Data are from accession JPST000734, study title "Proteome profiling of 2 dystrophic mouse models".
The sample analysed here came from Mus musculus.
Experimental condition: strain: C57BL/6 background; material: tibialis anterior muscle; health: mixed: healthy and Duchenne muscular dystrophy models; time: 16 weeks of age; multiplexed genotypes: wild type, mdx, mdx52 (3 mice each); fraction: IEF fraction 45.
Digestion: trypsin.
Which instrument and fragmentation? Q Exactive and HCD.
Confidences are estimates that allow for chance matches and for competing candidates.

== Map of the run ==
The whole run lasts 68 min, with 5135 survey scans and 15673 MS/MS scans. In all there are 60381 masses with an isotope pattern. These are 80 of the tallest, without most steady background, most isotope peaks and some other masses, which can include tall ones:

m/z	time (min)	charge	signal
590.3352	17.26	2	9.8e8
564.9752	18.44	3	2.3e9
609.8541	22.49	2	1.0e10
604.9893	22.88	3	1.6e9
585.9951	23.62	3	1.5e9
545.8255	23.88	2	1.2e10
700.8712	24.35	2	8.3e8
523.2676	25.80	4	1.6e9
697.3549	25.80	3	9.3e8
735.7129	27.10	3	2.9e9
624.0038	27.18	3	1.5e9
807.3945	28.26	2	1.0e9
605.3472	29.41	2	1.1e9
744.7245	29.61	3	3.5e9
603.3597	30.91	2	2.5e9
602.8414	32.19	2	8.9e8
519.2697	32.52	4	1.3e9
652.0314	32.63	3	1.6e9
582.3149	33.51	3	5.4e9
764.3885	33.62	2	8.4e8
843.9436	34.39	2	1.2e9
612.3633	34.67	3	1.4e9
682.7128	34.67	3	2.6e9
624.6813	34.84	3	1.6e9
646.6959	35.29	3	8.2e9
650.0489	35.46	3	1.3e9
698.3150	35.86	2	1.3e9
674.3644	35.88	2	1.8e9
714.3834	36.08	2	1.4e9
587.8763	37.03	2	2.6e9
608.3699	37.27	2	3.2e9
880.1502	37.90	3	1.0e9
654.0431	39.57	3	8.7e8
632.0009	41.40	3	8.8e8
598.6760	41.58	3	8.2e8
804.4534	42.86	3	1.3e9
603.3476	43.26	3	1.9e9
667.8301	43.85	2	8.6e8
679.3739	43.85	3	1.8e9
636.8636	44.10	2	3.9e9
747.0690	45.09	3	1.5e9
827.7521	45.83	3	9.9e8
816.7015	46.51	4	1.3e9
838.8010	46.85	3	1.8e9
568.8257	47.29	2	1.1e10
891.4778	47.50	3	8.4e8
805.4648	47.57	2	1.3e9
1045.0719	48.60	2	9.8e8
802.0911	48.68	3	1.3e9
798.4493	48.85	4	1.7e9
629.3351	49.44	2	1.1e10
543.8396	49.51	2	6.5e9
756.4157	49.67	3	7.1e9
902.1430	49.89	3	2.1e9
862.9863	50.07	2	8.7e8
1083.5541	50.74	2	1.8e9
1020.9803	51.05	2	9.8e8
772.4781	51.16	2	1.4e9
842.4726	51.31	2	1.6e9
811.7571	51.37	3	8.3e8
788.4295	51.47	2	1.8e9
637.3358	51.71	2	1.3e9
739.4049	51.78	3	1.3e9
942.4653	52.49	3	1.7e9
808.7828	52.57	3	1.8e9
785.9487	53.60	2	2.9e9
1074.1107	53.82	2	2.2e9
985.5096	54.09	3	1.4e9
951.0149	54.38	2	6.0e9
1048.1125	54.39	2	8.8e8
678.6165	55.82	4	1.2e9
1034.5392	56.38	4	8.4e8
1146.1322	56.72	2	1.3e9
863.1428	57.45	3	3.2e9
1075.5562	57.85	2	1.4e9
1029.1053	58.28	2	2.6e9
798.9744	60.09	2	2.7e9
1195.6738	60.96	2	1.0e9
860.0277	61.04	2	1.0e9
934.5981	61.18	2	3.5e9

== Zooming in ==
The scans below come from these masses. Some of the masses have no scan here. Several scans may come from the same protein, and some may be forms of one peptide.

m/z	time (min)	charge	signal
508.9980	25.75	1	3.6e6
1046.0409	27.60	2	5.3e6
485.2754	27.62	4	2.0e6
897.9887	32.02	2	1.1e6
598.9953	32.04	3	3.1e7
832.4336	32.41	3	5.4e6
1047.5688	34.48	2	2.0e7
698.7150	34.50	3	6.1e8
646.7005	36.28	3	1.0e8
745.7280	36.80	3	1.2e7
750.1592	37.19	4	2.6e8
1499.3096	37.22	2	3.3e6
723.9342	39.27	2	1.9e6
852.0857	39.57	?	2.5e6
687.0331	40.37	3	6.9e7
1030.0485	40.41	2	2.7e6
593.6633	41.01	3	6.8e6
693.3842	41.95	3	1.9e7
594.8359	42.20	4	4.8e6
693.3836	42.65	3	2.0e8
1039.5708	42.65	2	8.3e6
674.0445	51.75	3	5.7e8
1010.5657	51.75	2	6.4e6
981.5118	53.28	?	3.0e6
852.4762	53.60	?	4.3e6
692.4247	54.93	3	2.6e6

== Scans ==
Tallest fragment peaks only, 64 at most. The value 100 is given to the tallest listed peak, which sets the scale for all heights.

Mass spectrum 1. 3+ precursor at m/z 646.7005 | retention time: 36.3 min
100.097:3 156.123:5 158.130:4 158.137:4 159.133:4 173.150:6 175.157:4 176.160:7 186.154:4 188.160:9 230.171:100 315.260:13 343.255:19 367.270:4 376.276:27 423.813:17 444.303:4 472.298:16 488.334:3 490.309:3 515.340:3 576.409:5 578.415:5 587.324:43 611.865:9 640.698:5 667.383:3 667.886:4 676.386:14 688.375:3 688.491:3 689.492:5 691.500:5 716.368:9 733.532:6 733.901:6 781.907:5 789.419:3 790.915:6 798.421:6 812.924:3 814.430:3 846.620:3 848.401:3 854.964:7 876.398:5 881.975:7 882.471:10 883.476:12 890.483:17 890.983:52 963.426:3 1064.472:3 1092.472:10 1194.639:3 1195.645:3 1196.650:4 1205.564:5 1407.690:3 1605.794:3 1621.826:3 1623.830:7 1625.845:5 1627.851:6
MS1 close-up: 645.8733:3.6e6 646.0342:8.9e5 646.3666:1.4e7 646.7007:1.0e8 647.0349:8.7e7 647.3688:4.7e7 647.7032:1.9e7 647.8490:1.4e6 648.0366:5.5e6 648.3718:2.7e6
Leading candidate: (tmt)-LEDEC(cam)SELK(tmt)K(tmt) (0.99)
Protein: Myosin-4 (Myh4, Q5SX39) (or a close relative)
Annotation:
100.097 3 unknown
156.123 5 unknown
158.130 4 unknown
158.137 4 unknown
159.133 4 unknown
173.150 6 unknown
175.157 4 unknown
176.160 7 unknown
186.154 4 unknown
188.160 9 unknown
230.171 100 cleaved tag
315.260 13 a1+
343.255 19 b1+
367.270 4 y2++
376.276 27 y1+
423.813 17 y3++
444.303 4 a2+
472.298 16 b2+
488.334 3 y4++
490.309 3 unknown
515.340 3 unknown
576.409 5 unknown
578.415 5 unknown
587.324 43 b3+
611.865 9 y6++
640.698 5 parent-H2O+++
667.383 3 y7-H2O++
667.886 4 y7-H2O++ 13C
676.386 14 y7++
688.375 3 a4+
688.491 3 unknown
689.492 5 unknown
691.500 5 unknown
716.368 9 b4+
733.532 6 y2+
733.901 6 y8++
781.907 5 b9++
789.419 3 y9-H2O++
790.915 6 unknown
798.421 6 y9++
812.924 3 unknown
814.430 3 unknown
846.620 3 y3+
848.401 3 a5+
854.964 7 unknown
876.398 5 b5+
881.975 7 unknown
882.471 10 unknown
883.476 12 unknown
890.483 17 unknown
890.983 52 unknown
963.426 3 b6+
1064.472 3 a7+
1092.472 10 b7+
1194.639 3 unknown
1195.645 3 unknown
1196.650 4 unknown
1205.564 5 b8+
1407.690 3 unknown
1605.794 3 unknown
1621.826 3 unknown
1623.830 7 unknown
1625.845 5 unknown
1627.851 6 unknown

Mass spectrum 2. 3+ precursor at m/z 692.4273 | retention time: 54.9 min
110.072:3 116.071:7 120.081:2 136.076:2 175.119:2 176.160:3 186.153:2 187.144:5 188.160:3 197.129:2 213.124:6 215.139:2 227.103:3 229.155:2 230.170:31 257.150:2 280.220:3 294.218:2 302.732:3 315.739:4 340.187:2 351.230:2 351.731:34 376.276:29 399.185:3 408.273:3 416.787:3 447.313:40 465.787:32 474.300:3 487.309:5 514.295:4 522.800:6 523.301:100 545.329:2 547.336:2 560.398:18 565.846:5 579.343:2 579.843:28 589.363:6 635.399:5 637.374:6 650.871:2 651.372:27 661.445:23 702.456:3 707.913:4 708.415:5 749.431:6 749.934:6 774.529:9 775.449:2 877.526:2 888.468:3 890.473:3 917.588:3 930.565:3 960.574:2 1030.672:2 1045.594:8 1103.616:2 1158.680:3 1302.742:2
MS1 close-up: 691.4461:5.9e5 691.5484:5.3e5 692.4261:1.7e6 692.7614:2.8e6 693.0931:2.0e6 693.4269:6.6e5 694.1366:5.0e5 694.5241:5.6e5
Leading candidate: (tmt)-K(tmt)DIDDLE(me)LTLAK(tmt) (0.90)
Protein: Myosin-4 (Myh4, Q5SX39) (or a close relative)
Annotation:
110.072 3 unknown
116.071 7 unknown
120.081 2 unknown
136.076 2 unknown
175.119 2 unknown
176.160 3 unknown
186.153 2 unknown
187.144 5 LT-CO internal
188.160 3 unknown
197.129 2 LT-H2O internal
213.124 6 unknown
215.139 2 LT internal
227.103 3 unknown
229.155 2 LE(me)-CO internal
230.170 31 cleaved tag
257.150 2 LE(me) internal
280.220 3 unknown
294.218 2 b1++
302.732 3 unknown
315.739 4 unknown
340.187 2 unknown
351.230 2 unknown
351.731 34 b2++
376.276 29 y1+
399.185 3 unknown
408.273 3 b3++
416.787 3 unknown
447.313 40 y2+
465.787 32 b4++
474.300 3 unknown
487.309 5 unknown
514.295 4 b5-H2O++
522.800 6 unknown
523.301 100 b5++
545.329 2 unknown
547.336 2 unknown
560.398 18 y3+
565.846 5 unknown
579.343 2 unknown
579.843 28 b6++
589.363 6 unknown
635.399 5 unknown
637.374 6 unknown
650.871 2 unknown
651.372 27 b7++
661.445 23 y4+
702.456 3 b2+
707.913 4 b8++
708.415 5 b8++ 13C
749.431 6 b9-H2O++
749.934 6 b9-H2O++ 13C
774.529 9 y5+
775.449 2 unknown
877.526 2 unknown
888.468 3 unknown
890.473 3 unknown
917.588 3 y6+
930.565 3 b4+
960.574 2 unknown
1030.672 2 y7+
1045.594 8 b5+
1103.616 2 unknown
1158.680 3 b6+
1302.742 2 unknown

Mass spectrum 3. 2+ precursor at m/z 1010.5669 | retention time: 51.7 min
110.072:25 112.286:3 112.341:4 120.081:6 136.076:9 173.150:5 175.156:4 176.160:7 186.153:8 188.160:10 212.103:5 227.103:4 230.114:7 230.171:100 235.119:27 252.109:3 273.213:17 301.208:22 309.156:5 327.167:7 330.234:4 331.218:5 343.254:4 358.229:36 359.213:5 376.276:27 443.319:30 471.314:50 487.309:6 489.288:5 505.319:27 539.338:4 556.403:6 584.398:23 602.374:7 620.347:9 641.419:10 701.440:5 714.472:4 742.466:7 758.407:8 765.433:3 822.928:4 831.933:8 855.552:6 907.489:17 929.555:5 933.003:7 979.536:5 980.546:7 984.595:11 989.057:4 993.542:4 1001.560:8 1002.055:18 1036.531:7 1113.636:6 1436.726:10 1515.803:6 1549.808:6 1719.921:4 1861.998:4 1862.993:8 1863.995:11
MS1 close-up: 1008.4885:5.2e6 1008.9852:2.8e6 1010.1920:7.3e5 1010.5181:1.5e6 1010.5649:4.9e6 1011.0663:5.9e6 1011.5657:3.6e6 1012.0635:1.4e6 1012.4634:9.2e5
Leading candidate: (tmt)-AGLLGTLEEMRDEK(tmt) (0.99)
Protein: Myosin-4 (Myh4, Q5SX39)
Annotation:
110.072 25 unknown
112.286 3 unknown
112.341 4 unknown
120.081 6 unknown
136.076 9 unknown
173.150 5 unknown
175.156 4 unknown
176.160 7 unknown
186.153 8 unknown
188.160 10 unknown
212.103 5 unknown
227.103 4 unknown
230.114 7 unknown
230.171 100 cleaved tag
235.119 27 unknown
252.109 3 unknown
273.213 17 a1+
301.208 22 b1+
309.156 5 unknown
327.167 7 unknown
330.234 4 a2+
331.218 5 unknown
343.254 4 unknown
358.229 36 b2+
359.213 5 unknown
376.276 27 y1+
443.319 30 a3+
471.314 50 b3+
487.309 6 y2-H2O+
489.288 5 unknown
505.319 27 y2+
539.338 4 unknown
556.403 6 a4+
584.398 23 b4+
602.374 7 unknown
620.347 9 y3+
641.419 10 b5+
701.440 5 unknown
714.472 4 a6+
742.466 7 b6+
758.407 8 b12++
765.433 3 unknown
822.928 4 b13++
831.933 8 unknown
855.552 6 b7+
907.489 17 y5+
929.555 5 unknown
933.003 7 unknown
979.536 5 unknown
980.546 7 unknown
984.595 11 b8+
989.057 4 unknown
993.542 4 unknown
1001.560 8 parent-H2O++
1002.055 18 parent-NH3++
1036.531 7 y6+
1113.636 6 b9+
1436.726 10 y10+
1515.803 6 b12+
1549.808 6 y11+
1719.921 4 y13+
1861.998 4 unknown
1862.993 8 unknown
1863.995 11 unknown

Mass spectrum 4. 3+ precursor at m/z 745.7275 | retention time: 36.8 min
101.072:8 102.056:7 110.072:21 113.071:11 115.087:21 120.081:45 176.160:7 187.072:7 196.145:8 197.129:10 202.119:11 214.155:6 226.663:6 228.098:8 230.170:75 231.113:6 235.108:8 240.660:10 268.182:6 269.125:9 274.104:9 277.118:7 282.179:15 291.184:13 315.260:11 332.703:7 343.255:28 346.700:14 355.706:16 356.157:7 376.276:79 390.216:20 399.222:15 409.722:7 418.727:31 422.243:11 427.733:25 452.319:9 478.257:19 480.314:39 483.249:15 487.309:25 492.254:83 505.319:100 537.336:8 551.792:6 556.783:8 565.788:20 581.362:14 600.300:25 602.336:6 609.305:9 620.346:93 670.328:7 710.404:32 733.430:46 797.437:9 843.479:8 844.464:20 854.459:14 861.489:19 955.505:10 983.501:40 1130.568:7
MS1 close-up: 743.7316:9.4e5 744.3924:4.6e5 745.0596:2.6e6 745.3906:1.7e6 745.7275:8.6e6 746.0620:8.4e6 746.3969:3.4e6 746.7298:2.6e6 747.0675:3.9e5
Leading candidate: (tmt)-LHTESGEFSRQLDEK(tmt) with an M+1 precursor (0.65); alternatively (tmt)-LHTESGEFSRQ(deam)LDEK(tmt) (0.20)
The extra dalton could be deamidation or an isotope peak.
Protein: Myosin-4 (Myh4, Q5SX39)
Annotation (top candidate):
101.072 8 imm. Q
102.056 7 imm. E
110.072 21 imm. H
113.071 11 unknown
115.087 21 unknown
120.081 45 imm. F
176.160 7 unknown
187.072 7 GE internal
196.145 8 unknown
197.129 10 unknown
202.119 11 unknown
214.155 6 unknown
226.663 6 unknown
228.098 8 unknown
230.170 75 cleaved tag
231.113 6 unknown
235.108 8 FS internal
240.660 10 b2++
268.182 6 unknown
269.125 9 unknown
274.104 9 ESG internal
277.118 7 EF internal
282.179 15 b3-H2O++
291.184 13 b3++
315.260 11 a1+
332.703 7 unknown
343.255 28 b1+
346.700 14 b4-H2O++
355.706 16 b4++
356.157 7 unknown
376.276 79 y1+
390.216 20 b5-H2O++
399.222 15 b5++
409.722 7 unknown
418.727 31 b6-H2O++
422.243 11 y5-H2O++
427.733 25 b6++
452.319 9 a2+
478.257 19 unknown
480.314 39 b2+
483.249 15 b7-H2O++
487.309 25 y2-H2O+
492.254 83 b7++
505.319 100 y2+
537.336 8 unknown
551.792 6 unknown
556.783 8 b8-H2O++
565.788 20 b8++
581.362 14 b3+
600.300 25 b9-H2O++
602.336 6 y3-H2O+
609.305 9 b9++
620.346 93 y3+
670.328 7 unknown
710.404 32 b4+
733.430 46 y4+
797.437 9 b5+
843.479 8 y5-H2O+
844.464 20 y5-NH3+
854.459 14 b6+
861.489 19 y5+
955.505 10 a7+
983.501 40 b7+
1130.568 7 b8+

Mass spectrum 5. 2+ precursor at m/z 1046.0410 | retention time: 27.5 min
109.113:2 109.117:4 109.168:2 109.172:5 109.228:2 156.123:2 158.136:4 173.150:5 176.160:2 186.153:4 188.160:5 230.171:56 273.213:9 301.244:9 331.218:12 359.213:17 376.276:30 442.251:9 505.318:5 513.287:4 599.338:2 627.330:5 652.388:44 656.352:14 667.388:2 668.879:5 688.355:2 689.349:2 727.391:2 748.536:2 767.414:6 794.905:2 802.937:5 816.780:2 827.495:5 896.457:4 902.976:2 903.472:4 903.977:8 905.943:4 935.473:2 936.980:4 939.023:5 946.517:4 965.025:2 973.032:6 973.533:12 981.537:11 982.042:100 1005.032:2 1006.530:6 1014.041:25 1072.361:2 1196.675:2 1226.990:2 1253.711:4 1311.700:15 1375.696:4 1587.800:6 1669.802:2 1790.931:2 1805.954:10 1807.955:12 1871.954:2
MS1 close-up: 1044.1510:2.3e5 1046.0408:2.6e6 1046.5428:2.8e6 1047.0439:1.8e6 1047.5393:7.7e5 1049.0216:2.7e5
Leading candidate: (tmt)-EM(ox)ANM(ox)K(tmt)EDFEK(tmt) (0.99)
Protein: Myosin-4 (Myh4, Q5SX39)
Annotation:
109.113 2 unknown
109.117 4 unknown
109.168 2 unknown
109.172 5 unknown
109.228 2 unknown
156.123 2 unknown
158.136 4 unknown
173.150 5 unknown
176.160 2 unknown
186.153 4 unknown
188.160 5 unknown
230.171 56 cleaved tag
273.213 9 unknown
301.244 9 unknown
331.218 12 a1+
359.213 17 b1+
376.276 30 y1+
442.251 9 b2-CH4SO+
505.318 5 y2+
513.287 4 b3-CH4SO+
599.338 2 unknown
627.330 5 b4-CH4SO+
652.388 44 y3+
656.352 14 unknown
667.388 2 unknown
668.879 5 unknown
688.355 2 unknown
689.349 2 unknown
727.391 2 unknown
748.536 2 unknown
767.414 6 y4+
794.905 2 unknown
802.937 5 unknown
816.780 2 unknown
827.495 5 unknown
896.457 4 y5+
902.976 2 unknown
903.472 4 unknown
903.977 8 unknown
905.943 4 unknown
935.473 2 unknown
936.980 4 unknown
939.023 5 unknown
946.517 4 unknown
965.025 2 unknown
973.032 6 unknown
973.533 12 unknown
981.537 11 unknown
982.042 100 unknown
1005.032 2 unknown
1006.530 6 unknown
1014.041 25 parent-CH4SO++
1072.361 2 unknown
1196.675 2 unknown
1226.990 2 unknown
1253.711 4 y6+
1311.700 15 unknown
1375.696 4 b8-CH4SO+
1587.800 6 unknown
1669.802 2 unknown
1790.931 2 unknown
1805.954 10 unknown
1807.955 12 unknown
1871.954 2 unknown

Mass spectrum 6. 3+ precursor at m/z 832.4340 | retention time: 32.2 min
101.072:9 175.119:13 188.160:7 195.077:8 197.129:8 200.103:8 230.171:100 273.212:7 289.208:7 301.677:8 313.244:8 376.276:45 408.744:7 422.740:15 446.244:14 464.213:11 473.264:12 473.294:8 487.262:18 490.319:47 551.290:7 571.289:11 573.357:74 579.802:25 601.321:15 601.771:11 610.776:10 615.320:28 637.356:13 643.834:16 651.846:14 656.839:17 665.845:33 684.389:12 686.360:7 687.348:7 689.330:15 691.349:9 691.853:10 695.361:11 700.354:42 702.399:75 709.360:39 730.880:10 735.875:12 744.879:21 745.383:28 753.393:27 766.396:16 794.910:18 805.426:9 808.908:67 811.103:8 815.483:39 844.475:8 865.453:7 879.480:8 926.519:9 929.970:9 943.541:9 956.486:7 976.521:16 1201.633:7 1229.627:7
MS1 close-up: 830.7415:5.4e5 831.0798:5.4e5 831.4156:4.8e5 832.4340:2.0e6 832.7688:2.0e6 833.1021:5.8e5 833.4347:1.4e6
Leading candidate: (tmt)-SERLEEAGGATSAQIEM(ox)NK(tmt) (0.99)
Protein: Myosin-4 (Myh4, Q5SX39) (or a close relative)
Annotation:
101.072 9 imm. Q
175.119 13 unknown
188.160 7 unknown
195.077 8 unknown
197.129 8 unknown
200.103 8 AQ internal
230.171 100 cleaved tag
273.212 7 unknown
289.208 7 a1+
301.677 8 b3++
313.244 8 unknown
376.276 45 y1+
408.744 7 unknown
422.740 15 b5++
446.244 14 b2+
464.213 11 unknown
473.264 12 unknown
473.294 8 y2-NH3+
487.262 18 b6++
490.319 47 y2+
551.290 7 b8++
571.289 11 b9-NH3++
573.357 74 y3-CH4SO+
579.802 25 b9++
601.321 15 unknown
601.771 11 unknown
610.776 10 unknown
615.320 28 b10++
637.356 13 y3+
643.834 16 unknown
651.846 14 unknown
656.839 17 b11-H2O++
665.845 33 b11++
684.389 12 unknown
686.360 7 unknown
687.348 7 unknown
689.330 15 unknown
691.349 9 unknown
691.853 10 unknown
695.361 11 unknown
700.354 42 b12-H2O++
702.399 75 y4-CH4SO+
709.360 39 b12++
730.880 10 unknown
735.875 12 b13-H2O++
744.879 21 b13++
745.383 28 b13++ 13C
753.393 27 unknown
766.396 16 y4+
794.910 18 unknown
805.426 9 unknown
808.908 67 b14++
811.103 8 parent-CH4SO+++
815.483 39 y5-CH4SO+
844.475 8 b5+
865.453 7 b15++
879.480 8 y5+
926.519 9 unknown
929.970 9 b16++
943.541 9 y6-CH4SO+
956.486 7 b6-NH3+
976.521 16 unknown
1201.633 7 a10+
1229.627 7 b10+

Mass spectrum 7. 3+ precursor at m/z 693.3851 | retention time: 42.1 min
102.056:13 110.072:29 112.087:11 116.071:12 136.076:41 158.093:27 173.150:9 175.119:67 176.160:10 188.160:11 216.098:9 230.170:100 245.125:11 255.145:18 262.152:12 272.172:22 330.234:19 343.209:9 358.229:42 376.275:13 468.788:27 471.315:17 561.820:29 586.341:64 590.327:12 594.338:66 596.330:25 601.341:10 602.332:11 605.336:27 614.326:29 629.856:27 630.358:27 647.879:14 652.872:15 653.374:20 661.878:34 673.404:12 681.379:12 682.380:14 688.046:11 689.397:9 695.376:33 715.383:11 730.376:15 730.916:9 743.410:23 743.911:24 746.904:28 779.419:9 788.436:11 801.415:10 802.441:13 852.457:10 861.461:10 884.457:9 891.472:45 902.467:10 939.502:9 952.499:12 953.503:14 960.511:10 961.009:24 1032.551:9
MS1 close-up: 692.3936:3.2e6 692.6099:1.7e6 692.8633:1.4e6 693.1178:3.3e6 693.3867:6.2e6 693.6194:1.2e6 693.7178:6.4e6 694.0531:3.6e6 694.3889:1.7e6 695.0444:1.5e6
Leading candidate: (tmt)-QLDEK(tmt)DAMVSQLSR (0.99)
Protein: Myosin-4 (Myh4, Q5SX39)
Annotation:
102.056 13 imm. E
110.072 29 unknown
112.087 11 imm. R-NH3
116.071 12 unknown
136.076 41 unknown
158.093 27 y1-NH3+
173.150 9 unknown
175.119 67 y1+
176.160 10 unknown
188.160 11 unknown
216.098 9 SQ internal
230.170 100 cleaved tag
245.125 11 y2-NH3+
255.145 18 unknown
262.152 12 y2+
272.172 22 unknown
330.234 19 a1+
343.209 9 unknown
358.229 42 b1+
376.275 13 unknown
468.788 27 unknown
471.315 17 b2+
561.820 29 unknown
586.341 64 b3+
590.327 12 y5+
594.338 66 b6++
596.330 25 unknown
601.341 10 unknown
602.332 11 DEK(tmt) internal
605.336 27 unknown
614.326 29 unknown
629.856 27 b7++
630.358 27 b7++ 13C
647.879 14 unknown
652.872 15 unknown
653.374 20 unknown
661.878 34 unknown
673.404 12 unknown
681.379 12 unknown
682.380 14 y10++
688.046 11 unknown
689.397 9 y6+
695.376 33 b8++
715.383 11 b4+
730.376 15 unknown
730.916 9 unknown
743.410 23 unknown
743.911 24 unknown
746.904 28 y11++
779.419 9 b10-H2O++
788.436 11 unknown
801.415 10 unknown
802.441 13 unknown
852.457 10 b11++
861.461 10 unknown
884.457 9 unknown
891.472 45 y8+
902.467 10 unknown
939.502 9 unknown
952.499 12 unknown
953.503 14 unknown
960.511 10 unknown
961.009 24 unknown
1032.551 9 unknown

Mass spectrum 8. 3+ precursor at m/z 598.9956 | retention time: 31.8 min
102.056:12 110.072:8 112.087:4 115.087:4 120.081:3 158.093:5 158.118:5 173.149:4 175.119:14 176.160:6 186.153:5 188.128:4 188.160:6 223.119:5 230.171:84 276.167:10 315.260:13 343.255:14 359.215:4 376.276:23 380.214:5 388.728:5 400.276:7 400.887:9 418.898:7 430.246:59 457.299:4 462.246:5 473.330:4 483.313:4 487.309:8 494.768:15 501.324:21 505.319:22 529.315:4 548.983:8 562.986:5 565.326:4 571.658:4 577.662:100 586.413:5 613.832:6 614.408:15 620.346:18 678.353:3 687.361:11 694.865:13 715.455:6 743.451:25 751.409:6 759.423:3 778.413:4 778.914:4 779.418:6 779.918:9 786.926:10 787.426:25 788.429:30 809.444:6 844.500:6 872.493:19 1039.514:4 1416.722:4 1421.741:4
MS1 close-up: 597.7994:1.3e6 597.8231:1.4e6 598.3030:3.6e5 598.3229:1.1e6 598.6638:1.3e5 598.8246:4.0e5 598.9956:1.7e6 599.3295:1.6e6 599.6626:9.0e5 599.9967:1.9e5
Relative to scan 3, this peptide measures about 225.15 Da lighter. Shared peaks include that scan's y1+, y2+ and y3+.
Leading candidate: (tmt)-LGTLEEM(ox)RDEK(tmt) (0.99)
Protein: Myosin-4 (Myh4, Q5SX39)
Annotation:
102.056 12 imm. E
110.072 8 unknown
112.087 4 imm. R-NH3
115.087 4 unknown
120.081 3 unknown
158.093 5 unknown
158.118 5 unknown
173.149 4 unknown
175.119 14 unknown
176.160 6 unknown
186.153 5 unknown
188.128 4 unknown
188.160 6 unknown
223.119 5 unknown
230.171 84 cleaved tag
276.167 10 unknown
315.260 13 a1+
343.255 14 b1+
359.215 4 unknown
376.276 23 y1+
380.214 5 y4-NH3++
388.728 5 y4++
400.276 7 b2+
400.887 9 unknown
418.898 7 unknown
430.246 59 y5-CH4SO++
457.299 4 unknown
462.246 5 y5++
473.330 4 a3+
483.313 4 b3-H2O+
487.309 8 y2-H2O+
494.768 15 unknown
501.324 21 b3+
505.319 22 y2+
529.315 4 unknown
548.983 8 unknown
562.986 5 unknown
565.326 4 unknown
571.658 4 unknown
577.662 100 parent-CH4SO+++
586.413 5 a4+
613.832 6 unknown
614.408 15 b4+
620.346 18 y3+
678.353 3 unknown
687.361 11 unknown
694.865 13 unknown
715.455 6 a5+
743.451 25 b5+
751.409 6 unknown
759.423 3 y4-NH3+
778.413 4 unknown
778.914 4 unknown
779.418 6 unknown
779.918 9 unknown
786.926 10 unknown
787.426 25 unknown
788.429 30 unknown
809.444 6 unknown
844.500 6 a6+
872.493 19 b6+
1039.514 4 unknown
1416.722 4 unknown
1421.741 4 unknown

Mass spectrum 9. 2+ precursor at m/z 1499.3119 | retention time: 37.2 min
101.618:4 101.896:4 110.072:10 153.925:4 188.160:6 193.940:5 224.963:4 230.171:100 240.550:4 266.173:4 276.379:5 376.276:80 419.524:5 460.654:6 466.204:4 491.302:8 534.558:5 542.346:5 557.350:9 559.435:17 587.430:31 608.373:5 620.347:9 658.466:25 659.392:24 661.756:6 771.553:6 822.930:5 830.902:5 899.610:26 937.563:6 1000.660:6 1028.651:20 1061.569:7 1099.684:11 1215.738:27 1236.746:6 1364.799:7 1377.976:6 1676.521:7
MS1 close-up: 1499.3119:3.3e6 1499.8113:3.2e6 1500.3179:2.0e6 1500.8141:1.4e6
Leading candidate: (tmt)-K(tmt)ALQEAHQQTLDDLQAEEDK(tmt) (0.99)
Protein: Myosin-4 (Myh4, Q5SX39) (or a close relative)
Annotation:
101.618 4 unknown
101.896 4 unknown
110.072 10 imm. H
153.925 4 unknown
188.160 6 unknown
193.940 5 unknown
224.963 4 unknown
230.171 100 cleaved tag
240.550 4 unknown
266.173 4 unknown
276.379 5 unknown
376.276 80 y1+
419.524 5 unknown
460.654 6 unknown
466.204 4 QEAH internal
491.302 8 y2+
534.558 5 unknown
542.346 5 unknown
557.350 9 unknown
559.435 17 a1+
587.430 31 b1+
608.373 5 unknown
620.347 9 y3+
658.466 25 b2+
659.392 24 unknown
661.756 6 unknown
771.553 6 b3+
822.930 5 unknown
830.902 5 unknown
899.610 26 b4+
937.563 6 unknown
1000.660 6 a5+
1028.651 20 b5+
1061.569 7 y7+
1099.684 11 b6+
1215.738 27 unknown
1236.746 6 b7+
1364.799 7 b8+
1377.976 6 unknown
1676.521 7 unknown

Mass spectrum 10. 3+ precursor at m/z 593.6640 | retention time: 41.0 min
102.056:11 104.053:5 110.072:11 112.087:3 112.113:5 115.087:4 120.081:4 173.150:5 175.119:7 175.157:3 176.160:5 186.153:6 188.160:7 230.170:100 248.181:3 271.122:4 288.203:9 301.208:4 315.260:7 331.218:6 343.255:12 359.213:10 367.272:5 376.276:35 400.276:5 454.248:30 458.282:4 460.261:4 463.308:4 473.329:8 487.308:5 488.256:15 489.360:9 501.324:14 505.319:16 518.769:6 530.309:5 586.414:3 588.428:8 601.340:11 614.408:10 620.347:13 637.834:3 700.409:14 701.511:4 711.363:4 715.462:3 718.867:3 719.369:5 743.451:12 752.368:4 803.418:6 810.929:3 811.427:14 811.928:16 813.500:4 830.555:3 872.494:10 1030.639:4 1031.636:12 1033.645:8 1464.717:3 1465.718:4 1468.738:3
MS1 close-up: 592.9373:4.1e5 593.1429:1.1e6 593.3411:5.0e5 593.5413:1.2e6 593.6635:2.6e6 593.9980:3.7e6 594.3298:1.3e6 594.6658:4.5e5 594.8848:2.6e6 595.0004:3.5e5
Relative to scan 8, the neutral mass is about 15.99 Da lighter. Recurring here: that scan's b2+, b3+, b4+, b5+, b6+, y1+, y2+ and y3+. Moved by the same mass, divided by the ion's charge: scan 8's y5++ to 454.25.
Leading candidate: (tmt)-LGTLEEMRDEK(tmt) (0.99)
Protein: Myosin-4 (Myh4, Q5SX39)
Annotation:
102.056 11 imm. E
104.053 5 imm. M
110.072 11 unknown
112.087 3 imm. R-NH3
112.113 5 unknown
115.087 4 unknown
120.081 4 unknown
173.150 5 unknown
175.119 7 unknown
175.157 3 unknown
176.160 5 unknown
186.153 6 unknown
188.160 7 unknown
230.170 100 cleaved tag
248.181 3 unknown
271.122 4 unknown
288.203 9 unknown
301.208 4 unknown
315.260 7 a1+
331.218 6 unknown
343.255 12 b1+
359.213 10 unknown
367.272 5 unknown
376.276 35 y1+
400.276 5 b2+
454.248 30 y5++
458.282 4 unknown
460.261 4 unknown
463.308 4 unknown
473.329 8 a3+
487.308 5 y2-H2O+
488.256 15 unknown
489.360 9 unknown
501.324 14 b3+
505.319 16 y2+
518.769 6 y6++
530.309 5 unknown
586.414 3 a4+
588.428 8 unknown
601.340 11 unknown
614.408 10 b4+
620.347 13 y3+
637.834 3 b9++
700.409 14 unknown
701.511 4 unknown
711.363 4 unknown
715.462 3 unknown
718.867 3 y10++
719.369 5 y10++ 13C
743.451 12 b5+
752.368 4 unknown
803.418 6 unknown
810.929 3 unknown
811.427 14 unknown
811.928 16 unknown
813.500 4 unknown
830.555 3 unknown
872.494 10 b6+
1030.639 4 unknown
1031.636 12 unknown
1033.645 8 unknown
1464.717 3 unknown
1465.718 4 unknown
1468.738 3 unknown

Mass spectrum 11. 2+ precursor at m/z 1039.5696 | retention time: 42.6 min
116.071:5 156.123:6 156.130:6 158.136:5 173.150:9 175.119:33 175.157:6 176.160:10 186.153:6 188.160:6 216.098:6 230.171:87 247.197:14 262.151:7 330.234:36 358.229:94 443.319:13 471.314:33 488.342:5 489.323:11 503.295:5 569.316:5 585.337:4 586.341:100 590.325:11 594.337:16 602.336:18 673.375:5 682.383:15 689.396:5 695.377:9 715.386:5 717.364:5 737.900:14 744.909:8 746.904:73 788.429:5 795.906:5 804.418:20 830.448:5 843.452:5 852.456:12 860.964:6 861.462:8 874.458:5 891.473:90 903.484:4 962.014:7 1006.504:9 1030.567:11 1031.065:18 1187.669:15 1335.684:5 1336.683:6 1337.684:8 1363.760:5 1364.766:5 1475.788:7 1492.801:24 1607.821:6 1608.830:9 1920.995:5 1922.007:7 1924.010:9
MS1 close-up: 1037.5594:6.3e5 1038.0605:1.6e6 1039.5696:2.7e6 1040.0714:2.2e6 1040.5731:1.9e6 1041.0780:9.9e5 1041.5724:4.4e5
The same neutral mass as scan 7, in a different charge state. The peaks in common include that scan's b11++, y1+, y2+, y5+, y6+, y8+, y10++ and y11++.
Leading candidate: (tmt)-QLDEK(tmt)DAMVSQLSR (0.99)
Protein: Myosin-4 (Myh4, Q5SX39)
Annotation:
116.071 5 unknown
156.123 6 unknown
156.130 6 unknown
158.136 5 unknown
173.150 9 unknown
175.119 33 y1+
175.157 6 unknown
176.160 10 unknown
186.153 6 unknown
188.160 6 unknown
216.098 6 SQ internal
230.171 87 cleaved tag
247.197 14 unknown
262.151 7 y2+
330.234 36 a1+
358.229 94 b1+
443.319 13 a2+
471.314 33 b2+
488.342 5 unknown
489.323 11 unknown
503.295 5 y4+
569.316 5 b3-NH3+
585.337 4 unknown
586.341 100 b3+
590.325 11 y5+
594.337 16 unknown
602.336 18 DEK(tmt) internal
673.375 5 y10-H2O++
682.383 15 y10++
689.396 5 y6+
695.377 9 b8++
715.386 5 b4+
717.364 5 DEK(tmt)D internal
737.900 14 y11-H2O++
744.909 8 b9++
746.904 73 y11++
788.429 5 b10++
795.906 5 y12-NH3++
804.418 20 y12++
830.448 5 unknown
843.452 5 b11-H2O++
852.456 12 b11++
860.964 6 y13++
861.462 8 y13++ 13C
874.458 5 unknown
891.473 90 y8+
903.484 4 unknown
962.014 7 unknown
1006.504 9 y9+
1030.567 11 parent-H2O++
1031.065 18 parent-NH3++
1187.669 15 b6+
1335.684 5 unknown
1336.683 6 unknown
1337.684 8 unknown
1363.760 5 y10+
1364.766 5 y10+ 13C
1475.788 7 y11-NH3+
1492.801 24 y11+
1607.821 6 y12+
1608.830 9 y12+ 13C
1920.995 5 unknown
1922.007 7 unknown
1924.010 9 unknown

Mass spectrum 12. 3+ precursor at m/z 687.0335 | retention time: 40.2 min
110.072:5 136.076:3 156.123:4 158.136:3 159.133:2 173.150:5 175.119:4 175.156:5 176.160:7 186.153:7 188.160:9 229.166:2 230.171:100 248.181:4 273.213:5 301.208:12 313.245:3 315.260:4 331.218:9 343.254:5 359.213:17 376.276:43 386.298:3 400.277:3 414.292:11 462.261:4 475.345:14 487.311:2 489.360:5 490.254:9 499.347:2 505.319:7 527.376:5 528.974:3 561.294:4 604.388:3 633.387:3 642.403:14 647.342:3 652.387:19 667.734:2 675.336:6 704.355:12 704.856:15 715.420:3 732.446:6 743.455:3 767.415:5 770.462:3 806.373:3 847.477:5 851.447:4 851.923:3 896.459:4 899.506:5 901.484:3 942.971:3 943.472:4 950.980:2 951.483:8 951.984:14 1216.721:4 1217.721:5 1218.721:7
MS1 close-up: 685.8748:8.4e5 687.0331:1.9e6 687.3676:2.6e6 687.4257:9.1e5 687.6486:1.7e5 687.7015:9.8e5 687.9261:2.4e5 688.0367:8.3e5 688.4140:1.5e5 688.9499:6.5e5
Against scan 5, this peptide measures about 31.99 Da lighter. The peaks in common include that scan's b1+, y1+, y2+, y3+, y4+ and y5+.
Leading candidate: (tmt)-EMANMK(tmt)EDFEK(tmt) (0.99)
Protein: Myosin-4 (Myh4, Q5SX39)
Annotation:
110.072 5 unknown
136.076 3 unknown
156.123 4 unknown
158.136 3 unknown
159.133 2 unknown
173.150 5 unknown
175.119 4 unknown
175.156 5 unknown
176.160 7 unknown
186.153 7 unknown
188.160 9 unknown
229.166 2 unknown
230.171 100 cleaved tag
248.181 4 unknown
273.213 5 unknown
301.208 12 unknown
313.245 3 unknown
315.260 4 unknown
331.218 9 a1+
343.254 5 unknown
359.213 17 b1+
376.276 43 y1+
386.298 3 unknown
400.277 3 unknown
414.292 11 unknown
462.261 4 a2+
475.345 14 unknown
487.311 2 y2-H2O+
489.360 5 unknown
490.254 9 b2+
499.347 2 unknown
505.319 7 y2+
527.376 5 unknown
528.974 3 unknown
561.294 4 b3+
604.388 3 unknown
633.387 3 unknown
642.403 14 unknown
647.342 3 a4+
652.387 19 y3+
667.734 2 unknown
675.336 6 b4+
704.355 12 b8++
704.856 15 b8++ 13C
715.420 3 unknown
732.446 6 unknown
743.455 3 unknown
767.415 5 y4+
770.462 3 unknown
806.373 3 b5+
847.477 5 unknown
851.447 4 unknown
851.923 3 unknown
896.459 4 y5+
899.506 5 unknown
901.484 3 unknown
942.971 3 unknown
943.472 4 unknown
950.980 2 unknown
951.483 8 unknown
951.984 14 unknown
1216.721 4 unknown
1217.721 5 unknown
1218.721 7 unknown

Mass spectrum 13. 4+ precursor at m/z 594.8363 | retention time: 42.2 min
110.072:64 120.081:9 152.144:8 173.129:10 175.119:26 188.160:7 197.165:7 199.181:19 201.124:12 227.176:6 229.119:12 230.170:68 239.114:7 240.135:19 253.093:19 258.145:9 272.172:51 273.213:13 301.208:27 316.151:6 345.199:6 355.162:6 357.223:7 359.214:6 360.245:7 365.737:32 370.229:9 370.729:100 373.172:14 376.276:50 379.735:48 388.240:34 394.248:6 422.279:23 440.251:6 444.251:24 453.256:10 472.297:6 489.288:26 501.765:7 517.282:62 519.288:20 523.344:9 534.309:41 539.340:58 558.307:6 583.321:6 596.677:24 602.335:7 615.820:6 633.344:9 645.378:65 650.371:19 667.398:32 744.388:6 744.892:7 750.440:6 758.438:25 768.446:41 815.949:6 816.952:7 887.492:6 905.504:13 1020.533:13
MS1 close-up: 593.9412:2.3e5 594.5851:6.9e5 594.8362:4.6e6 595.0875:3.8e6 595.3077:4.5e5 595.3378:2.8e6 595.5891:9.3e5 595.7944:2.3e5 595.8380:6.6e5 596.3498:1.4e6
Leading candidate: ASEK(tmt)LLGSIDIDHTQYK(tmt) (0.99)
Protein: Myosin-4 (Myh4, Q5SX39) (or a close relative)
Annotation:
110.072 64 imm. H
120.081 9 unknown
152.144 8 unknown
173.129 10 SI-CO internal
175.119 26 unknown
188.160 7 unknown
197.165 7 unknown
199.181 19 LL-CO internal
201.124 12 SI internal
227.176 6 LL internal
229.119 12 ID internal
230.170 68 cleaved tag
239.114 7 HT internal
240.135 19 LGS-H2O internal
253.093 19 DH internal
258.145 9 LGS internal
272.172 51 unknown
273.213 13 unknown
301.208 27 unknown
316.151 6 SID internal
345.199 6 unknown
355.162 6 unknown
357.223 7 unknown
359.214 6 unknown
360.245 7 unknown
365.737 32 unknown
370.229 9 unknown
370.729 100 b5-H2O++
373.172 14 GSID internal
376.276 50 y1+
379.735 48 b5++
388.240 34 unknown
394.248 6 unknown
422.279 23 unknown
440.251 6 unknown
444.251 24 y5-H2O++
453.256 10 y5++
472.297 6 unknown
489.288 26 unknown
501.765 7 y6-H2O++
517.282 62 unknown
519.288 20 unknown
523.344 9 unknown
534.309 41 unknown
539.340 58 y2+
558.307 6 y7-H2O++
583.321 6 unknown
596.677 24 unknown
602.335 7 unknown
615.820 6 y8-H2O++
633.344 9 unknown
645.378 65 b4+
650.371 19 y3-NH3+
667.398 32 y3+
744.388 6 y11-H2O++
744.892 7 y11-H2O++ 13C
750.440 6 y4-H2O+
758.438 25 unknown
768.446 41 y4+
815.949 6 unknown
816.952 7 unknown
887.492 6 y5-H2O+
905.504 13 y5+
1020.533 13 y6+

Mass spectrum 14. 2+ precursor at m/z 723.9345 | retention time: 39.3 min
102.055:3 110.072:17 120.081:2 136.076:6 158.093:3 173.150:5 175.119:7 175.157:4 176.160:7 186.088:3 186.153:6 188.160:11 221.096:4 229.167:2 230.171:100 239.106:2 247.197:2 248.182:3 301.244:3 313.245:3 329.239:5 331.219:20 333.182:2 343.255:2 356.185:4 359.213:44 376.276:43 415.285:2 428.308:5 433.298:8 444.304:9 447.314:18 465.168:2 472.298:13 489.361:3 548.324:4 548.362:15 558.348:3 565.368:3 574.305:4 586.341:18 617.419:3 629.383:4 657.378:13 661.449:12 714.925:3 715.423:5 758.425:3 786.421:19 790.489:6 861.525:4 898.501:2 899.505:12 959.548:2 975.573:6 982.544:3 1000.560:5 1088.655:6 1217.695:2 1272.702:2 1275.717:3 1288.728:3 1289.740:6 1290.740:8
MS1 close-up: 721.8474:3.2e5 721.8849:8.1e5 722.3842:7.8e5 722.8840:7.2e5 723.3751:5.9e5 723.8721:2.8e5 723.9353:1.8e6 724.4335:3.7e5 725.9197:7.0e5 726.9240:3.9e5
Leading candidate: (tmt)-EINAELTAK(tmt) (0.99)
Protein: Myosin-4 (Myh4, Q5SX39) (or a close relative)
Annotation:
102.055 3 imm. E
110.072 17 unknown
120.081 2 unknown
136.076 6 unknown
158.093 3 NA-CO internal
173.150 5 unknown
175.119 7 unknown
175.157 4 unknown
176.160 7 unknown
186.088 3 NA internal
186.153 6 unknown
188.160 11 unknown
221.096 4 unknown
229.167 2 unknown
230.171 100 cleaved tag
239.106 2 unknown
247.197 2 unknown
248.182 3 unknown
301.244 3 unknown
313.245 3 unknown
329.239 5 unknown
331.219 20 a1+
333.182 2 unknown
343.255 2 unknown
356.185 4 unknown
359.213 44 b1+
376.276 43 y1+
415.285 2 unknown
428.308 5 unknown
433.298 8 unknown
444.304 9 a2+
447.314 18 y2+
465.168 2 unknown
472.298 13 b2+
489.361 3 unknown
548.324 4 unknown
548.362 15 y3+
558.348 3 a3+
565.368 3 unknown
574.305 4 unknown
586.341 18 b3+
617.419 3 unknown
629.383 4 a4+
657.378 13 b4+
661.449 12 y4+
714.925 3 parent-H2O++
715.423 5 parent-NH3++
758.425 3 a5+
786.421 19 b5+
790.489 6 y5+
861.525 4 y6+
898.501 2 unknown
899.505 12 b6+
959.548 2 unknown
975.573 6 y7+
982.544 3 b7-H2O+
1000.560 5 b7+
1088.655 6 y8+
1217.695 2 unknown
1272.702 2 unknown
1275.717 3 unknown
1288.728 3 unknown
1289.740 6 unknown
1290.740 8 unknown

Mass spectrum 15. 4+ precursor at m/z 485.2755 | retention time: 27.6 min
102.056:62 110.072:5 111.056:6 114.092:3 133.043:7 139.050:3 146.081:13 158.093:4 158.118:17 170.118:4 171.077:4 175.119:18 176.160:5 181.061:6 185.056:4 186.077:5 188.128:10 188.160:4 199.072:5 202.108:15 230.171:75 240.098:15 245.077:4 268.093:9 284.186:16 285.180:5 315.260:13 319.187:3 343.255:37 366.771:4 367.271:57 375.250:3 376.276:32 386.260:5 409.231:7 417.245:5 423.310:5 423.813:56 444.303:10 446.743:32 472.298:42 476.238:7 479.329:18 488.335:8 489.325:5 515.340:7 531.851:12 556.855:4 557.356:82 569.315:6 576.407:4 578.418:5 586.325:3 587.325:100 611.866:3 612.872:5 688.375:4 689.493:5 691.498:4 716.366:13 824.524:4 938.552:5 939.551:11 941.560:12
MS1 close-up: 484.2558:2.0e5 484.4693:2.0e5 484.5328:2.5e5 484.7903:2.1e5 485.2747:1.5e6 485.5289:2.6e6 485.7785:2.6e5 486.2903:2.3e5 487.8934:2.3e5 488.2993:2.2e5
Same neutral mass as scan 1, at another charge, but 9 min earlier. Shared peaks include scan 1's b2+, b3+, b4+, y1+, y2++, y3++, y4++ and y6++.
Leading candidate: (tmt)-LEDEC(cam)SELK(tmt)K(tmt) (0.99)
Protein: Myosin-4 (Myh4, Q5SX39) (or a close relative)
Annotation:
102.056 62 imm. E
110.072 5 unknown
111.056 6 unknown
114.092 3 unknown
133.043 7 imm. C(cam)
139.050 3 unknown
146.081 13 unknown
158.093 4 unknown
158.118 17 unknown
170.118 4 unknown
171.077 4 unknown
175.119 18 unknown
176.160 5 unknown
181.061 6 unknown
185.056 4 unknown
186.077 5 unknown
188.128 10 unknown
188.160 4 unknown
199.072 5 unknown
202.108 15 unknown
230.171 75 cleaved tag
240.098 15 unknown
245.077 4 ED internal
268.093 9 unknown
284.186 16 unknown
285.180 5 unknown
315.260 13 a1+
319.187 3 unknown
343.255 37 b1+
366.771 4 unknown
367.271 57 y2++
375.250 3 unknown
376.276 32 y1+
386.260 5 unknown
409.231 7 unknown
417.245 5 unknown
423.310 5 unknown
423.813 56 y3++
444.303 10 a2+
446.743 32 unknown
472.298 42 b2+
476.238 7 unknown
479.329 18 y4-H2O++
488.335 8 y4++
489.325 5 unknown
515.340 7 unknown
531.851 12 y5++
556.855 4 unknown
557.356 82 unknown
569.315 6 b3-H2O+
576.407 4 unknown
578.418 5 unknown
586.325 3 unknown
587.325 100 b3+
611.866 3 y6++
612.872 5 unknown
688.375 4 a4+
689.493 5 unknown
691.498 4 unknown
716.366 13 b4+
824.524 4 unknown
938.552 5 unknown
939.551 11 unknown
941.560 12 unknown

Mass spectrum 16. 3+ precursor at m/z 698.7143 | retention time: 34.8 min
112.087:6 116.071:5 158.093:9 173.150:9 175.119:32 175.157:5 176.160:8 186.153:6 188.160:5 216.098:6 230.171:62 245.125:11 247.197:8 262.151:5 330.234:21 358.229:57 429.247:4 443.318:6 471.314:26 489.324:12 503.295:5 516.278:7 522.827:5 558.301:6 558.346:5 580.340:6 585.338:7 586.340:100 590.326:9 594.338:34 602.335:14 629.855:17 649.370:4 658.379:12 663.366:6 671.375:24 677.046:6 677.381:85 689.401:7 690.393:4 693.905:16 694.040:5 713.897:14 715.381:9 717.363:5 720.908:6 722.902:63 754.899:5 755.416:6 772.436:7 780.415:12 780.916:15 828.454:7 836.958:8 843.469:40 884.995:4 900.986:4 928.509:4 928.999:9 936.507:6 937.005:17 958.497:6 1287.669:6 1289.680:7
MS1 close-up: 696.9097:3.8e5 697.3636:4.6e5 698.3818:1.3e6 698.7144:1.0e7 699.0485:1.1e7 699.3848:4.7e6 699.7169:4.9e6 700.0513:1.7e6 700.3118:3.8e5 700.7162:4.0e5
Compared with scan 7, this peptide measures about 15.99 Da heavier. Recurring here: that scan's b3+, b4+, b6++, b7++, y1+, y2+, y5+ and y6+. Moved by the same mass, divided by the ion's charge: that scan's y11++ to 754.90.
Leading candidate: (tmt)-QLDEK(tmt)DAM(ox)VSQLSR (0.99)
Protein: Myosin-4 (Myh4, Q5SX39)
Annotation:
112.087 6 imm. R-NH3
116.071 5 unknown
158.093 9 y1-NH3+
173.150 9 unknown
175.119 32 y1+
175.157 5 unknown
176.160 8 unknown
186.153 6 unknown
188.160 5 unknown
216.098 6 SQ internal
230.171 62 cleaved tag
245.125 11 y2-NH3+
247.197 8 unknown
262.151 5 y2+
330.234 21 a1+
358.229 57 b1+
429.247 4 unknown
443.318 6 a2+
471.314 26 b2+
489.324 12 unknown
503.295 5 y4+
516.278 7 unknown
522.827 5 unknown
558.301 6 unknown
558.346 5 a3+
580.340 6 unknown
585.338 7 b6-H2O++
586.340 100 b3+
590.326 9 y5+
594.338 34 b6++
602.335 14 DEK(tmt) internal
629.855 17 b7++
649.370 4 unknown
658.379 12 unknown
663.366 6 unknown
671.375 24 unknown
677.046 6 unknown
677.381 85 parent-CH4SO+++
689.401 7 y6+
690.393 4 unknown
693.905 16 unknown
694.040 5 unknown
713.897 14 unknown
715.381 9 b4+
717.363 5 DEK(tmt)D internal
720.908 6 unknown
722.902 63 y11-CH4SO++
754.899 5 y11++
755.416 6 unknown
772.436 7 y7-CH4SO+
780.415 12 unknown
780.916 15 unknown
828.454 7 unknown
836.958 8 unknown
843.469 40 y8-CH4SO+
884.995 4 unknown
900.986 4 unknown
928.509 4 unknown
928.999 9 unknown
936.507 6 unknown
937.005 17 unknown
958.497 6 y9-CH4SO+
1287.669 6 unknown
1289.680 7 unknown

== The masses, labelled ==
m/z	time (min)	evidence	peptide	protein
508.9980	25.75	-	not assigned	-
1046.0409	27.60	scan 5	(tmt)-EM(ox)ANM(ox)K(tmt)EDFEK(tmt)	Myh4
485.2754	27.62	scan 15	(tmt)-LEDEC(cam)SELK(tmt)K(tmt)	Myh4 (or a close relative)
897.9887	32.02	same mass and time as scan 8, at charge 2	(tmt)-LGTLEEM(ox)RDEK(tmt)	Myh4
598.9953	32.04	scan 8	(tmt)-LGTLEEM(ox)RDEK(tmt)	Myh4
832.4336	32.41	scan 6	(tmt)-SERLEEAGGATSAQIEM(ox)NK(tmt)	Myh4 (or a close relative)
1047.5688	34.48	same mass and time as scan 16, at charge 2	(tmt)-QLDEK(tmt)DAM(ox)VSQLSR	Myh4
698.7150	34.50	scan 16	(tmt)-QLDEK(tmt)DAM(ox)VSQLSR	Myh4
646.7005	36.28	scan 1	(tmt)-LEDEC(cam)SELK(tmt)K(tmt)	Myh4 (or a close relative)
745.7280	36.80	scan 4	(tmt)-LHTESGEFSRQLDEK(tmt) with an M+1 precursor (uncertain)	Myh4
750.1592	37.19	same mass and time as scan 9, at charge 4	(tmt)-K(tmt)ALQEAHQQTLDDLQAEEDK(tmt)	Myh4 (or a close relative)
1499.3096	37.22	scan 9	(tmt)-K(tmt)ALQEAHQQTLDDLQAEEDK(tmt)	Myh4 (or a close relative)
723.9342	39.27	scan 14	(tmt)-EINAELTAK(tmt)	Myh4 (or a close relative)
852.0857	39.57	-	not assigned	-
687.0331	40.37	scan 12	(tmt)-EMANMK(tmt)EDFEK(tmt)	Myh4
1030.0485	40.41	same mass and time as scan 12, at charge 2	(tmt)-EMANMK(tmt)EDFEK(tmt)	Myh4
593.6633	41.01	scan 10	(tmt)-LGTLEEMRDEK(tmt)	Myh4
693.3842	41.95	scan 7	(tmt)-QLDEK(tmt)DAMVSQLSR	Myh4
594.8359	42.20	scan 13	ASEK(tmt)LLGSIDIDHTQYK(tmt)	Myh4 (or a close relative)
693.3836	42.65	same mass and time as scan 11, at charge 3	(tmt)-QLDEK(tmt)DAMVSQLSR	Myh4
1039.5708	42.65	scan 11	(tmt)-QLDEK(tmt)DAMVSQLSR	Myh4
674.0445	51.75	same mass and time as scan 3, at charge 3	(tmt)-AGLLGTLEEMRDEK(tmt)	Myh4
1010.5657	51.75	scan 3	(tmt)-AGLLGTLEEMRDEK(tmt)	Myh4
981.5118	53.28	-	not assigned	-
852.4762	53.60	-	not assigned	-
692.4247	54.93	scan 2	(tmt)-K(tmt)DIDDLE(me)LTLAK(tmt)	Myh4 (or a close relative)

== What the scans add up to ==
- Scans 1, 2, 3, 4, 5, 6, 7, 8, 9, 10, 11, 12, 13, 14, 15 and 16: 11 peptides of Myosin-4 (Myh4, Q5SX39). These scans cover residues 745-761, 771-784, 852-862, 935-943, 947-967, 1001-1020, 1151-1169 and 1284-1307 of its 1939 residues. 6 of the peptides could also come from a close relative.